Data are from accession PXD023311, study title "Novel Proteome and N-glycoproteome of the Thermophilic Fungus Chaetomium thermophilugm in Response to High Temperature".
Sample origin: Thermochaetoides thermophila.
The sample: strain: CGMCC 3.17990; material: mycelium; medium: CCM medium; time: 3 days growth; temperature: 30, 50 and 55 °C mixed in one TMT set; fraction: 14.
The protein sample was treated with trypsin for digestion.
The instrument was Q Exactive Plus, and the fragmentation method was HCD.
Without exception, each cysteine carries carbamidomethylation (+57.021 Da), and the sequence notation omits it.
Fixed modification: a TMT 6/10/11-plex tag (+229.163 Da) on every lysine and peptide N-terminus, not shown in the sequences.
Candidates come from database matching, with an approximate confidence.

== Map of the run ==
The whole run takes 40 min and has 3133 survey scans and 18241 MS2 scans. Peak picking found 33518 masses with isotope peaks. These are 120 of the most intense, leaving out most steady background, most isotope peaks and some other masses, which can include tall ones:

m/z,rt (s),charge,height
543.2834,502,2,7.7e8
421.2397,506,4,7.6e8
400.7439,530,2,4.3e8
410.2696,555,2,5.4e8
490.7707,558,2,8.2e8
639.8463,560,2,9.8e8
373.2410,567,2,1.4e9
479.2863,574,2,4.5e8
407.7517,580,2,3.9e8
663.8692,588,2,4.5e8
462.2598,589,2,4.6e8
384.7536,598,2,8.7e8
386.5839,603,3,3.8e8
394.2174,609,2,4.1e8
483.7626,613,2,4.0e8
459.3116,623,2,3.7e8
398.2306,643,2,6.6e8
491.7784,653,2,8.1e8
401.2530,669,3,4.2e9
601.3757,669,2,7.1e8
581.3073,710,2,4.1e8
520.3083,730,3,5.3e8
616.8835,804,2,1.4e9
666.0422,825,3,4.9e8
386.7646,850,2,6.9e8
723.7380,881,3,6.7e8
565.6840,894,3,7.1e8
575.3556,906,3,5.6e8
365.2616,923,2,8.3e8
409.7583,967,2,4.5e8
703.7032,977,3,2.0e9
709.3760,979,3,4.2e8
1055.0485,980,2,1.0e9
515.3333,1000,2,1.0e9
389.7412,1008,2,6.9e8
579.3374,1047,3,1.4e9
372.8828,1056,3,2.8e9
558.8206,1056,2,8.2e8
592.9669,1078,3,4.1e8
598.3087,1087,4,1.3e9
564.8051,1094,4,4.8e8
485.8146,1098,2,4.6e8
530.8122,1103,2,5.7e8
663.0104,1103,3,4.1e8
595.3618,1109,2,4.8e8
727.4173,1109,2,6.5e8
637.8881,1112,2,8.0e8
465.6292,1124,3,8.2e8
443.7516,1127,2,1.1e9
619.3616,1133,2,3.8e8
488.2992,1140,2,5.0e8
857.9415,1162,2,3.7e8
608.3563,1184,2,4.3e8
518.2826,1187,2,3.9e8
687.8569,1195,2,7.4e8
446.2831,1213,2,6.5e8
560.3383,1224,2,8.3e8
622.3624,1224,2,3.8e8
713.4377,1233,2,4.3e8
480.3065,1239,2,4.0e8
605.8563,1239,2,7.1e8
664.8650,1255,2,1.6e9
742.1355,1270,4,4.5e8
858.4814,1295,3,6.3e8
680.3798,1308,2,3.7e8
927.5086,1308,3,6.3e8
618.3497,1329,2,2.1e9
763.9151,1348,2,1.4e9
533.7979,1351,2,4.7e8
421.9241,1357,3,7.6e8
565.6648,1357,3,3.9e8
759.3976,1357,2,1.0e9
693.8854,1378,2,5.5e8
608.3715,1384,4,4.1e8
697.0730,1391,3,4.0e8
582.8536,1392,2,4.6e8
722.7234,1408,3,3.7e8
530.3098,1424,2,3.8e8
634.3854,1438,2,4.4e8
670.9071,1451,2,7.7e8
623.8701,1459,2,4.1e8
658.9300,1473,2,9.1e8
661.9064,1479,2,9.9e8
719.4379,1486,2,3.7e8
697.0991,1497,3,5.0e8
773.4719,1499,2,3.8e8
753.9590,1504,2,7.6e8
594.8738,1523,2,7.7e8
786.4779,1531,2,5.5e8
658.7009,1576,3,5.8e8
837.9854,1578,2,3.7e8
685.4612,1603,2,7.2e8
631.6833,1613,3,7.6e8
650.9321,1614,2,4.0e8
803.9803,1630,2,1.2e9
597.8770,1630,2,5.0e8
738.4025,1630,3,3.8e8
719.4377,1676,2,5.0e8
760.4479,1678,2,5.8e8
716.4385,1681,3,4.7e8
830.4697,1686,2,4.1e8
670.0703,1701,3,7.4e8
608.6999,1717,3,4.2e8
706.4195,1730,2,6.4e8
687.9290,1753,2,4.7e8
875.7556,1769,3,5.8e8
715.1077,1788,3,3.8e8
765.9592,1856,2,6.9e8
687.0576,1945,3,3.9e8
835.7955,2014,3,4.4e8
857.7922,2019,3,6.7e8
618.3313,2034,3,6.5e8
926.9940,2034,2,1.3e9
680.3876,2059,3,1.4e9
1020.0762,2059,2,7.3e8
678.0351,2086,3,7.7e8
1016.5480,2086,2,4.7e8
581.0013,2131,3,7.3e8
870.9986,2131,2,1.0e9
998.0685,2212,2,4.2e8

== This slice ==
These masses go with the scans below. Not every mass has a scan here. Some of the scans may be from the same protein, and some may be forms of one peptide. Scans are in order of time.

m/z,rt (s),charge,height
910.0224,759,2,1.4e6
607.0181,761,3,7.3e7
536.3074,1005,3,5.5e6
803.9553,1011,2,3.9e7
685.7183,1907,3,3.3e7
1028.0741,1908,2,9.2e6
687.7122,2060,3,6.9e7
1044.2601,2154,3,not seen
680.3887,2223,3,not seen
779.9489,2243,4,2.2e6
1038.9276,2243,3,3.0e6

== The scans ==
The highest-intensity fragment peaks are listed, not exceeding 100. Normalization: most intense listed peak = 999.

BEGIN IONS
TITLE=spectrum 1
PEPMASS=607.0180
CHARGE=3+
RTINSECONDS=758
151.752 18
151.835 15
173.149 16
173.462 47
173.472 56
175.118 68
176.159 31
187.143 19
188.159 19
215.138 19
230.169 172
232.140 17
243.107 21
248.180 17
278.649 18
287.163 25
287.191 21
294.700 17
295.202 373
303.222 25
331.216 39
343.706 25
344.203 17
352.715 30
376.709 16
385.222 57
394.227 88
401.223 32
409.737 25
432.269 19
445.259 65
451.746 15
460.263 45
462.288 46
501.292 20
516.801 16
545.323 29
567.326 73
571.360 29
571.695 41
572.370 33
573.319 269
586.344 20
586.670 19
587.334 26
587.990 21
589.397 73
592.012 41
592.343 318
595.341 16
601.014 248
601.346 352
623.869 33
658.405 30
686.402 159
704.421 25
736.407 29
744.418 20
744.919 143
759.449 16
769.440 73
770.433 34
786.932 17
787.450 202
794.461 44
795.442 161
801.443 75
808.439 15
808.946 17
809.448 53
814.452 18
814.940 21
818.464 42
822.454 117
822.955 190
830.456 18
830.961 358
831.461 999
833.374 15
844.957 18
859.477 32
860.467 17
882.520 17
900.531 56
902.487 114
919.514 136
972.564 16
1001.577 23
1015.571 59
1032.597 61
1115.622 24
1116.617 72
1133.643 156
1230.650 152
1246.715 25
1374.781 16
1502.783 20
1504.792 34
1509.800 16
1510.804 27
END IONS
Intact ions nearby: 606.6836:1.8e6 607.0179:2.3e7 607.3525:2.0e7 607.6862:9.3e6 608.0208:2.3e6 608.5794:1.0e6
Proposed peptide: TNQITITNDKGR
Probability correct: 0.99
Alternatives: -
Protein: Heat shock protein 70-like protein (CTHT_0007430, G0RYP6, Chaetomium thermophilum)
Labelled peaks: 175.12 is y1 | 187.14 is internal IT-CO | 215.14 is internal IT | 230.17 is whole tag | 232.14 is y2 | 243.11 is internal NQ | 295.20 is y3^2+ | 303.22 is a1 | 331.22 is b1 | 343.71 is y4-H2O^2+ | 344.20 is y4-NH3^2+ | 352.72 is y4^2+ | 401.22 is y5-NH3^2+ | 409.74 is y5^2+ | 445.26 is b2 | 451.75 is y6-NH3^2+ | 460.26 is y6^2+ | 516.80 is y7^2+ | 545.32 is a3 | 567.33 is y8^2+ | 572.37 is y3-NH3 | 573.32 is b3 | 587.33 is internal NDK | 589.40 is y3 | 601.01 is precursor-H2O^3+ | 601.35 is precursor-NH3^3+ | 623.87 is y9^2+ | 658.41 is a4 | 686.40 is b4 | 704.42 is y4 | 736.41 is y11-NH3^2+ | 744.92 is y11^2+ | 759.45 is a5 | 769.44 is b5-H2O | 787.45 is b5 | 794.46 is b10^2+ | 801.44 is y5-NH3 | 814.45 is b11-NH3^2+ | 818.46 is y5 | 882.52 is b6-H2O | 900.53 is b6 | 902.49 is y6-NH3 | 919.51 is y6 | 1001.58 is b7 | 1015.57 is y7-NH3 | 1032.60 is y7 | 1115.62 is b8 | 1116.62 is y8-NH3 | 1133.64 is y8 | 1230.65 is b9 | 1374.78 is y10

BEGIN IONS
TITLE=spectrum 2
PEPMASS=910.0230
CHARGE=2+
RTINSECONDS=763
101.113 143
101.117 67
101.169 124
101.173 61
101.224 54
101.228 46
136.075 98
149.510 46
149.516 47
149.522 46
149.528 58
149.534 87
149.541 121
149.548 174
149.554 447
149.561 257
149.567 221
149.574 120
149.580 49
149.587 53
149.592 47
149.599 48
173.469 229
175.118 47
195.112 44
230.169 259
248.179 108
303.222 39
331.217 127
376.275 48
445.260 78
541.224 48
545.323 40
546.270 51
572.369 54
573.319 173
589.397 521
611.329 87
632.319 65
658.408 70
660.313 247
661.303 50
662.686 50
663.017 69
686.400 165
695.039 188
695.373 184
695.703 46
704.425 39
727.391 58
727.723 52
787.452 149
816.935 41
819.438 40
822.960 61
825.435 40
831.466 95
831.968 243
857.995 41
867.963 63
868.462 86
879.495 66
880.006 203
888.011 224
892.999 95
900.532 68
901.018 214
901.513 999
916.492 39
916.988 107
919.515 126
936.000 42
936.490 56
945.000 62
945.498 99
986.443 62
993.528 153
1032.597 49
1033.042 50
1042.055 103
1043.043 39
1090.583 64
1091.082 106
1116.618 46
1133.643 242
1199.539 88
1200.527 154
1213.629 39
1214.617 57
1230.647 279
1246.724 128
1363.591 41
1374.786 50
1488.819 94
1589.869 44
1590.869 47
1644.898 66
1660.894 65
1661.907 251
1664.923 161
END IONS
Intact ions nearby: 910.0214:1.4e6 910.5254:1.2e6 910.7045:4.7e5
The same neutral mass as scan 1, in a different charge state and at about the same time. Shared peaks include that scan's b9, y1, y3, y4, y6, y7, y8 and y10.
Proposed peptide: TNQITITNDKGR
Probability correct: 0.99
Alternatives: -
Protein: Heat shock protein 70-like protein (CTHT_0007430, G0RYP6, Chaetomium thermophilum)
Labelled peaks: 175.12 is y1 | 230.17 is whole tag | 303.22 is a1 | 331.22 is b1 | 445.26 is b2 | 545.32 is a3 | 572.37 is y3-NH3 | 573.32 is b3 | 589.40 is y3 | 658.41 is a4 | 686.40 is b4 | 704.43 is y4 | 787.45 is b5 | 822.96 is b11^2+ | 900.53 is b6 | 901.02 is precursor-H2O^2+ | 901.51 is precursor-NH3^2+ | 919.52 is y6 | 1032.60 is y7 | 1116.62 is y8-NH3 | 1133.64 is y8 | 1213.63 is b9-NH3 | 1230.65 is b9 | 1246.72 is y9 | 1374.79 is y10 | 1488.82 is y11

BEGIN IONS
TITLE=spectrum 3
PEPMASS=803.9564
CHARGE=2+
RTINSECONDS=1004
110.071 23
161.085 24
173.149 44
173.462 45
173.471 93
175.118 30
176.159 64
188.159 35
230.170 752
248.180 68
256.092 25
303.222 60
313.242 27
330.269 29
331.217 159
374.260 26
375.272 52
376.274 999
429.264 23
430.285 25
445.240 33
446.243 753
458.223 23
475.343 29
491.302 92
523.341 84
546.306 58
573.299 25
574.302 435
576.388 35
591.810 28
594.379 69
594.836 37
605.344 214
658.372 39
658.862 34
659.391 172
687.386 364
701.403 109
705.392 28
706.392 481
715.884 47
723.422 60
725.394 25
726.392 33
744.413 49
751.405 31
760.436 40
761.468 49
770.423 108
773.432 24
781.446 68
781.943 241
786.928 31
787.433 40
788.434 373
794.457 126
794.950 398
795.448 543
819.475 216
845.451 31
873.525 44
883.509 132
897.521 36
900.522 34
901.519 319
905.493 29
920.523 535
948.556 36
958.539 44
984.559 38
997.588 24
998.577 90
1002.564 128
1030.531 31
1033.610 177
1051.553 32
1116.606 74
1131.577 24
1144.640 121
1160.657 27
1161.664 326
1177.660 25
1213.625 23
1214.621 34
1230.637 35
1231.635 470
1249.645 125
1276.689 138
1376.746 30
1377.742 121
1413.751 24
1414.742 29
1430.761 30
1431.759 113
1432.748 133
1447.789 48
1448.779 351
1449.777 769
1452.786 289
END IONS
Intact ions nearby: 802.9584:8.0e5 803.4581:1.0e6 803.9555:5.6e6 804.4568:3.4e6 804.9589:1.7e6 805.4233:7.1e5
Proposed peptide: TN(deam)QITITNDK
Probability correct: 0.99
Alternatives: -
Protein: Heat shock protein 70-like protein (CTHT_0007430, G0RYP6, Chaetomium thermophilum)
Labelled peaks: 230.17 is whole tag | 303.22 is a1 | 331.22 is b1 | 376.27 is y1 | 446.24 is b2 | 458.22 is internal N(deam)QIT | 491.30 is y2 | 546.31 is a3 | 574.30 is b3 | 605.34 is y3 | 659.39 is a4 | 687.39 is b4 | 706.39 is y4 | 760.44 is a5 | 770.42 is b5-H2O | 788.43 is b5 | 794.95 is precursor-H2O^2+ | 795.45 is precursor-NH3^2+ | 819.48 is y5 | 873.53 is a6 | 883.51 is b6-H2O | 901.52 is b6 | 920.52 is y6 | 984.56 is b7-H2O | 1002.56 is b7 | 1033.61 is y7 | 1116.61 is b8 | 1144.64 is y8-NH3 | 1161.66 is y8 | 1213.63 is b9-H2O | 1214.62 is b9-H2O M+1 | 1231.64 is b9 | 1276.69 is y9

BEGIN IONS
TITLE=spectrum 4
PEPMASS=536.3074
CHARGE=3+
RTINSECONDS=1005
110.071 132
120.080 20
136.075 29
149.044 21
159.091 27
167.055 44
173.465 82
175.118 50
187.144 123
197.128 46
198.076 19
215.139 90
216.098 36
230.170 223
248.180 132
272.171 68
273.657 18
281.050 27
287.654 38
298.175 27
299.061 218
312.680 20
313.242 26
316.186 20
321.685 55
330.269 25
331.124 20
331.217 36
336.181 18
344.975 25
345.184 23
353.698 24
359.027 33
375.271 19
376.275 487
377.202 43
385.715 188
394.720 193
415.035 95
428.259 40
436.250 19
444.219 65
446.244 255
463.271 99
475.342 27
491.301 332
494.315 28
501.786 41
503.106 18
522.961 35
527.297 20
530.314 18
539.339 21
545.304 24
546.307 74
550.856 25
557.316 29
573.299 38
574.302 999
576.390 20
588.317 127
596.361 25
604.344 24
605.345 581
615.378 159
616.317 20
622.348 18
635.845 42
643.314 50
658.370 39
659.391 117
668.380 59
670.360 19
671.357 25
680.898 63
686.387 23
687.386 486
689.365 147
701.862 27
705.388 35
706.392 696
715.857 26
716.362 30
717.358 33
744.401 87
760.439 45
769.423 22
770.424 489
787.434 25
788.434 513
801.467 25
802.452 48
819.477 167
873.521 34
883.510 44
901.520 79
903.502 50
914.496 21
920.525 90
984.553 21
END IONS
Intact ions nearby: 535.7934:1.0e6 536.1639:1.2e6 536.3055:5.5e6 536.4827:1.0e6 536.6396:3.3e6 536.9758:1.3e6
Same neutral mass as scan 3, in a different charge state and at about the same time. The peaks in common include that scan's b5, b6, y1, y2, y3, y4, y5 and y6.
Proposed peptide: TN(deam)QITITNDK
Probability correct: 0.99
Alternatives: -
Protein: Heat shock protein 70-like protein (CTHT_0007430, G0RYP6, Chaetomium thermophilum)
Labelled peaks: 187.14 is internal IT-CO | 197.13 is internal IT-H2O | 215.14 is internal IT | 216.10 is internal TN | 230.17 is whole tag | 298.18 is internal TIT-H2O | 316.19 is internal TIT | 331.12 is internal TND | 331.22 is b1 | 345.18 is y4-NH3^2+ | 353.70 is y4^2+ | 376.28 is y1 | 446.24 is b2 | 491.30 is y2 | 546.31 is a3 | 574.30 is b3 | 588.32 is y3-NH3 | 605.35 is y3 | 659.39 is a4 | 670.36 is b4-NH3 | 687.39 is b4 | 689.37 is y4-NH3 | 706.39 is y4 | 760.44 is a5 | 770.42 is b5-H2O | 788.43 is b5 | 801.47 is y5-H2O | 802.45 is y5-NH3 | 819.48 is y5 | 873.52 is a6 | 883.51 is b6-H2O | 901.52 is b6 | 903.50 is y6-NH3 | 920.53 is y6 | 984.55 is b7-H2O

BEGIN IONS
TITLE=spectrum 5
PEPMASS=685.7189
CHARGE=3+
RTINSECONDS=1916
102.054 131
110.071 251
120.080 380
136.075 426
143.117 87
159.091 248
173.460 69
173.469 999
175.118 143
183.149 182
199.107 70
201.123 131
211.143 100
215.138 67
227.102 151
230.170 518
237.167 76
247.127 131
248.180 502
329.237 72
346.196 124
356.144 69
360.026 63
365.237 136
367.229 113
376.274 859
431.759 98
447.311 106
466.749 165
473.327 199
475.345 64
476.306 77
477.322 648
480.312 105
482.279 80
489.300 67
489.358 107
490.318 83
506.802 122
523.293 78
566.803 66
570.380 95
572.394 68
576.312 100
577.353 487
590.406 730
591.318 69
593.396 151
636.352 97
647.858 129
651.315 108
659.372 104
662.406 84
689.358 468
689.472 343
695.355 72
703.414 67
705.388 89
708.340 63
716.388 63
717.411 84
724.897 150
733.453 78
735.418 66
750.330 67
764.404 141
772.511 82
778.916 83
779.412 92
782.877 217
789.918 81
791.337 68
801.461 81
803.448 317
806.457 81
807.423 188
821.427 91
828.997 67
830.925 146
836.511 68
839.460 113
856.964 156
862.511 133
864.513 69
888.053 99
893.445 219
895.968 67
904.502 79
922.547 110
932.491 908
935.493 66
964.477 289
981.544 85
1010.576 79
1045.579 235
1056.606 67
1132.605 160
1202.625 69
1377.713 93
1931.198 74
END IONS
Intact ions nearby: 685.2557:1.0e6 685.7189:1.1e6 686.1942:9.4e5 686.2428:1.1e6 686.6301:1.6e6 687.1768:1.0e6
Proposed peptide: VFTPEEISSM(ox)VLTK
Probability correct: 0.99
Alternatives: -
Protein: Heat shock protein 70-like protein (CTHT_0007430, G0RYP6, Chaetomium thermophilum)
Labelled peaks: 102.05 is imm(E) | 120.08 is imm(F) | 230.17 is whole tag | 329.24 is b1 | 356.14 is internal PEE | 376.27 is y1 | 476.31 is b2 | 477.32 is y2 | 572.39 is y3-H2O | 576.31 is y13^3+ | 577.35 is b3 | 590.41 is y3 | 689.47 is y4 | 772.51 is y5-CH4SO | 803.45 is b5 | 836.51 is y5 | 904.50 is a6 | 932.49 is b6 | 1010.58 is y7 | 1045.58 is b7 | 1132.61 is b8

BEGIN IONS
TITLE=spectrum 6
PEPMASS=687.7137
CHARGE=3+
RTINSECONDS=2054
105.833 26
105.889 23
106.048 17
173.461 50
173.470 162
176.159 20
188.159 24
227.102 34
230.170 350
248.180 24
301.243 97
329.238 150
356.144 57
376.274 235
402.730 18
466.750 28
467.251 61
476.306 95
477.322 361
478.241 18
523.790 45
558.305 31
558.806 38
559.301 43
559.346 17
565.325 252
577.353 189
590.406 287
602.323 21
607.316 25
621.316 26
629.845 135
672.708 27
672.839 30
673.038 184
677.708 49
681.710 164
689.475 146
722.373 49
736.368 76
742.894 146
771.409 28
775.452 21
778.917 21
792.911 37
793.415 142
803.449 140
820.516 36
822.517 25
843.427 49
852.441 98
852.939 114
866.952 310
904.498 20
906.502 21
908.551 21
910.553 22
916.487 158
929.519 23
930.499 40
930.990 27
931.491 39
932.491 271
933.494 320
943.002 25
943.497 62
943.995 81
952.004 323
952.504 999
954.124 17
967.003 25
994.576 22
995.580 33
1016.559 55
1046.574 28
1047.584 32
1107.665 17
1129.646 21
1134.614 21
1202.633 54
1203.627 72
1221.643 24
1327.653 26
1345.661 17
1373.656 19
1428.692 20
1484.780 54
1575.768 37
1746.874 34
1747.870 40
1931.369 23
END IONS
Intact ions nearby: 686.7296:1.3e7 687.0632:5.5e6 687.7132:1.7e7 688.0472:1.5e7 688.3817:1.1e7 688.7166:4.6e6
Proposed peptide: unassigned

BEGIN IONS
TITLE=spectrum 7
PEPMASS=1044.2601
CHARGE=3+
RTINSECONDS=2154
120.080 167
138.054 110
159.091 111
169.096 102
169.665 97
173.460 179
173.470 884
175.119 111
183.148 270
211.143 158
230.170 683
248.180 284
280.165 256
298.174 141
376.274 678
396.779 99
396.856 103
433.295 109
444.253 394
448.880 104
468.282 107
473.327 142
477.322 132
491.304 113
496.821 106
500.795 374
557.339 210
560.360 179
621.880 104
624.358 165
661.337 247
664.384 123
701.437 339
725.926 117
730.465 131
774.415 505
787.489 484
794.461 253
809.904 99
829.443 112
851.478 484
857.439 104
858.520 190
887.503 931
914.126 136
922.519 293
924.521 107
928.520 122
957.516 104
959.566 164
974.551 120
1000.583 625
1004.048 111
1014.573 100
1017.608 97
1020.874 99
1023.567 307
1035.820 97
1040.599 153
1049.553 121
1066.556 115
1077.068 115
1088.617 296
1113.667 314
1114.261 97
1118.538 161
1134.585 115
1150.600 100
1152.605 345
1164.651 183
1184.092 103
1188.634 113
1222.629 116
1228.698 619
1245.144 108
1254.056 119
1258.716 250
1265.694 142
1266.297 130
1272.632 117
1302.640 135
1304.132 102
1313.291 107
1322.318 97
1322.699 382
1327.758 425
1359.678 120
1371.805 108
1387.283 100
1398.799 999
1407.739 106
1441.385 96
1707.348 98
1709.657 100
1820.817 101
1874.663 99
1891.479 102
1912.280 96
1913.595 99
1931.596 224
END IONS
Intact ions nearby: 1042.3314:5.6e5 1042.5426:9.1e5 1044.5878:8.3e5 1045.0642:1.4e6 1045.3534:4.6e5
Proposed peptide: STNEILLLDVAPLSLGIETAGGIM(ox)TK
Probability correct: 0.99
Alternatives: -
Protein: Heat shock protein 70-like protein (CTHT_0007430, G0RYP6, Chaetomium thermophilum)
Labelled peaks: 230.17 is whole tag | 280.17 is internal PLS-H2O | 298.17 is internal PLS | 376.27 is y1 | 468.28 is internal PLSLG | 477.32 is y2 | 560.36 is y3-CH4SO | 624.36 is y3 | 661.34 is b4 | 730.47 is y5-CH4SO | 774.42 is b5 | 787.49 is y6-CH4SO | 794.46 is y5 | 851.48 is y6 | 858.52 is y7-CH4SO | 887.50 is b6 | 922.52 is y7 | 959.57 is y8-CH4SO | 1000.58 is b7 | 1023.57 is y8 | 1088.62 is y9-CH4SO | 1113.67 is b8 | 1134.59 is y9-H2O | 1152.61 is y9 | 1228.70 is b9 | 1258.72 is y11-CH4SO | 1265.69 is y10 | 1322.70 is y11 | 1327.76 is b10 | 1371.81 is y12-CH4SO | 1398.80 is b11

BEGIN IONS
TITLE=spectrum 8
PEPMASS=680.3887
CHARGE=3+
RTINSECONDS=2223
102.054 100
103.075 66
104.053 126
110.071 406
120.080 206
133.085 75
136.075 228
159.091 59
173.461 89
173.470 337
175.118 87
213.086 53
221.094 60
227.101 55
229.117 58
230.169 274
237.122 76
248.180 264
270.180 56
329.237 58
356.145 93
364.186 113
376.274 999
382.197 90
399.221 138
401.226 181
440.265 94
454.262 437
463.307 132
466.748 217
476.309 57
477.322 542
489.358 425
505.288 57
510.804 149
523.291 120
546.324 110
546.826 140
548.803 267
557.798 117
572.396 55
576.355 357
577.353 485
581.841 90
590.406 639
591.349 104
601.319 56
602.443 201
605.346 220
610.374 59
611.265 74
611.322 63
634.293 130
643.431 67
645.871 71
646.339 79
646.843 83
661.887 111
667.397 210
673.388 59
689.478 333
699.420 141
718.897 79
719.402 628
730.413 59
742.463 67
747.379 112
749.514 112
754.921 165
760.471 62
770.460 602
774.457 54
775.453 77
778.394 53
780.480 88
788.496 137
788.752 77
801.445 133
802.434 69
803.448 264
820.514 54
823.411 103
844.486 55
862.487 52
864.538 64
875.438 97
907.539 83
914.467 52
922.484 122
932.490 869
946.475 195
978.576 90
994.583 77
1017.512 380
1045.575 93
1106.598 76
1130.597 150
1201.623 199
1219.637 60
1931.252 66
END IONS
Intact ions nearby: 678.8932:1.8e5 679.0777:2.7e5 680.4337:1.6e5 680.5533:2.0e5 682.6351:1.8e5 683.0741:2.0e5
Relative to scan 5, this peptide measures about 15.99 Da lighter. Shared peaks include that scan's b3, b5, b6, b7, y1, y2, y3 and y4. Moved by the same mass: scan 5's y5 to 820.51, y7 to 994.58.
Proposed peptide: VFTPEEISSMVLTK
Probability correct: 0.99
Alternatives: -
Protein: Heat shock protein 70-like protein (CTHT_0007430, G0RYP6, Chaetomium thermophilum)
Labelled peaks: 102.05 is imm(E) | 104.05 is imm(M) | 120.08 is imm(F) | 230.17 is whole tag | 329.24 is b1 | 356.15 is internal PEE | 376.27 is y1 | 476.31 is b2 | 477.32 is y2 | 572.40 is y3-H2O | 577.35 is b3 | 590.41 is y3 | 689.48 is y4 | 775.45 is a5 | 803.45 is b5 | 820.51 is y5 | 907.54 is y6 | 932.49 is b6 | 994.58 is y7 | 1045.58 is b7 | 1201.62 is b9-H2O | 1219.64 is b9

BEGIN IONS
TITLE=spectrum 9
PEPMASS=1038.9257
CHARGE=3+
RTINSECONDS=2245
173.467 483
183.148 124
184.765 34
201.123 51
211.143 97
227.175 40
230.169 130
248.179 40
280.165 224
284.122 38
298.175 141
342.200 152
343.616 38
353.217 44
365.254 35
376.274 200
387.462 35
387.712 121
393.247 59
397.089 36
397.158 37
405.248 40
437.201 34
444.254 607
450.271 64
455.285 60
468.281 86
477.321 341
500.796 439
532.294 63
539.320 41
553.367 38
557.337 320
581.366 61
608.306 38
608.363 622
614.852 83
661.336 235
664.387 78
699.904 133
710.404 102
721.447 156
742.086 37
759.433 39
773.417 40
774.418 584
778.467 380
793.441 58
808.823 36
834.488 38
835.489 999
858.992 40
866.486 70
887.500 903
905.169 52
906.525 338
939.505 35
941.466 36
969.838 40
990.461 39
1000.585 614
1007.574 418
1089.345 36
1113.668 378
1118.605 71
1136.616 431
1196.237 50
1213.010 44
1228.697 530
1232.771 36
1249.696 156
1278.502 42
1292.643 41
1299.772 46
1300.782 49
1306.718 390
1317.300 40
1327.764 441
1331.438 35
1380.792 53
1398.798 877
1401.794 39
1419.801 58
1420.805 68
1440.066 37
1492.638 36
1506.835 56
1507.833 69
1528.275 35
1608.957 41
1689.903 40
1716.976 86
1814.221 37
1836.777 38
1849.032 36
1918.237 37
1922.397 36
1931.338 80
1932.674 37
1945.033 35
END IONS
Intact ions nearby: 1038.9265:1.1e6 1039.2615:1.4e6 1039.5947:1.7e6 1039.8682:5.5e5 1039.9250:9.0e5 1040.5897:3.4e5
Compared with scan 7, the neutral mass is about 16.00 Da lighter. The peaks in common include that scan's b6, b7, b8, b9, b10, b11, y1 and y2. Shifted by that mass: scan 7's y3 to 608.36, y5 to 778.47, y6 to 835.49, y7 to 906.53, y8 to 1007.57.
Proposed peptide: STNEILLLDVAPLSLGIETAGGIMTK
Probability correct: 0.99
Alternatives: -
Protein: Heat shock protein 70-like protein (CTHT_0007430, G0RYP6, Chaetomium thermophilum)
Labelled peaks: 183.15 is internal PL-CO | 201.12 is internal LS | 211.14 is internal PL | 227.18 is internal IL | 230.17 is whole tag | 280.17 is internal PLS-H2O | 298.18 is internal PLS | 342.20 is internal LLD | 376.27 is y1 | 455.29 is internal LLLD | 468.28 is internal PLSLG | 477.32 is y2 | 532.29 is b3 | 581.37 is internal PLSLGI | 608.36 is y3 | 661.34 is b4 | 710.40 is y12^2+ | 721.45 is y4 | 774.42 is b5 | 778.47 is y5 | 835.49 is y6 | 858.99 is y15^2+ | 887.50 is b6 | 906.53 is y7 | 1000.59 is b7 | 1007.57 is y8 | 1113.67 is b8 | 1118.61 is y9-H2O | 1136.62 is y9 | 1228.70 is b9 | 1249.70 is y10 | 1299.77 is a10 | 1300.78 is a10 M+1 | 1306.72 is y11 | 1327.76 is b10 | 1380.79 is b11-H2O | 1398.80 is b11 | 1401.79 is y12-H2O | 1419.80 is y12 | 1420.81 is y12 M+1 | 1506.84 is y13 | 1507.83 is y13 M+1 | 1716.98 is y15 | 1849.03 is b16-NH3

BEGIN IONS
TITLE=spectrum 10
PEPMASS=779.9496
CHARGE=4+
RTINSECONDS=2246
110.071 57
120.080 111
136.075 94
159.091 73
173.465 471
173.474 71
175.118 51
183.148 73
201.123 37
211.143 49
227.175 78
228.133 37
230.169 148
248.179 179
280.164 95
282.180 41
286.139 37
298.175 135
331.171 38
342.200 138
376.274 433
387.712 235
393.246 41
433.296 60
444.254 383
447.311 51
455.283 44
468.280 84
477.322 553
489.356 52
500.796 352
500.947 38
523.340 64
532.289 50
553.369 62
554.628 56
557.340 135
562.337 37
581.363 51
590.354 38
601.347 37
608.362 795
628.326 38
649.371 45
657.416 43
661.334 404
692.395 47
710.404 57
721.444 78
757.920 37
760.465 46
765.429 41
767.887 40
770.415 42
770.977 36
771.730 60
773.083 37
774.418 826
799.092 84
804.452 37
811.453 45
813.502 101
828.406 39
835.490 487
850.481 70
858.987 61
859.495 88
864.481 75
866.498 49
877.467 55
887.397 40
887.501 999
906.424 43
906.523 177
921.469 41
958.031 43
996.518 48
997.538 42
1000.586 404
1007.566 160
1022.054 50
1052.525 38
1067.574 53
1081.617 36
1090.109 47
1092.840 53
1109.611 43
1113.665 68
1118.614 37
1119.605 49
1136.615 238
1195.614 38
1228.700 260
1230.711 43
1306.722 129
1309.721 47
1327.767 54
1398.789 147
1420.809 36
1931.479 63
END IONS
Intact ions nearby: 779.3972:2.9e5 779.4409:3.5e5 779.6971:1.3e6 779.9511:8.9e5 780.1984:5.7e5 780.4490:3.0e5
Proposed peptide: STNEILLLDVAPLSLGIETAGGIMTK selected as M+2
Probability correct: 0.99
Alternatives: -
Protein: Heat shock protein 70-like protein (CTHT_0007430, G0RYP6, Chaetomium thermophilum)
Labelled peaks: 183.15 is internal PL-CO | 201.12 is internal LS | 211.14 is internal PL | 227.18 is internal IL | 228.13 is internal GGI | 230.17 is whole tag | 280.16 is internal PLS-H2O | 282.18 is internal APL | 286.14 is internal DVA | 298.18 is internal PLS | 342.20 is internal LLD | 376.27 is y1 | 455.28 is internal LLLD | 468.28 is internal PLSLG | 477.32 is y2 | 532.29 is b3 | 581.36 is internal PLSLGI | 590.35 is y3-H2O | 608.36 is y3 | 661.33 is b4 | 710.40 is y12^2+ | 721.44 is y4 | 760.47 is y5-H2O | 774.42 is b5 | 835.49 is y6 | 850.48 is y15-NH3^2+ | 858.99 is y15^2+ | 859.50 is y15^2+ M+1 | 887.50 is b6 | 906.52 is y7 | 1000.59 is b7 | 1007.57 is y8 | 1113.67 is b8 | 1118.61 is y9-H2O | 1136.62 is y9 | 1228.70 is b9 | 1306.72 is y11 | 1327.77 is b10 | 1398.79 is b11

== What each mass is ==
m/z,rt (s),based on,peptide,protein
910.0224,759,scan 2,TNQITITNDKGR,Heat shock protein 70-like protein (G0RYP6)
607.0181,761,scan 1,TNQITITNDKGR,Heat shock protein 70-like protein (G0RYP6)
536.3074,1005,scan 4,TN(deam)QITITNDK,Heat shock protein 70-like protein (G0RYP6)
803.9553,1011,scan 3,TN(deam)QITITNDK,Heat shock protein 70-like protein (G0RYP6)
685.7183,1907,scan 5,VFTPEEISSM(ox)VLTK,Heat shock protein 70-like protein (G0RYP6)
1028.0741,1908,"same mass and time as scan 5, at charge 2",VFTPEEISSM(ox)VLTK,Heat shock protein 70-like protein (G0RYP6)
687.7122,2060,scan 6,not assigned,-
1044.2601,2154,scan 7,STNEILLLDVAPLSLGIETAGGIM(ox)TK,Heat shock protein 70-like protein (G0RYP6)
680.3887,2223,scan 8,VFTPEEISSMVLTK,Heat shock protein 70-like protein (G0RYP6)
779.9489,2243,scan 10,STNEILLLDVAPLSLGIETAGGIMTK selected as M+2,Heat shock protein 70-like protein (G0RYP6)
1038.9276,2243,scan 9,STNEILLLDVAPLSLGIETAGGIMTK,Heat shock protein 70-like protein (G0RYP6)

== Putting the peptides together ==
- Scans 1, 2, 3, 4, 5, 7, 8, 9 and 10: 4 peptides of Heat shock protein 70-like protein (CTHT_0007430, G0RYP6, Chaetomium thermophilum). These scans cover residues 111-124, 386-411 and 497-508 of its 649 residues.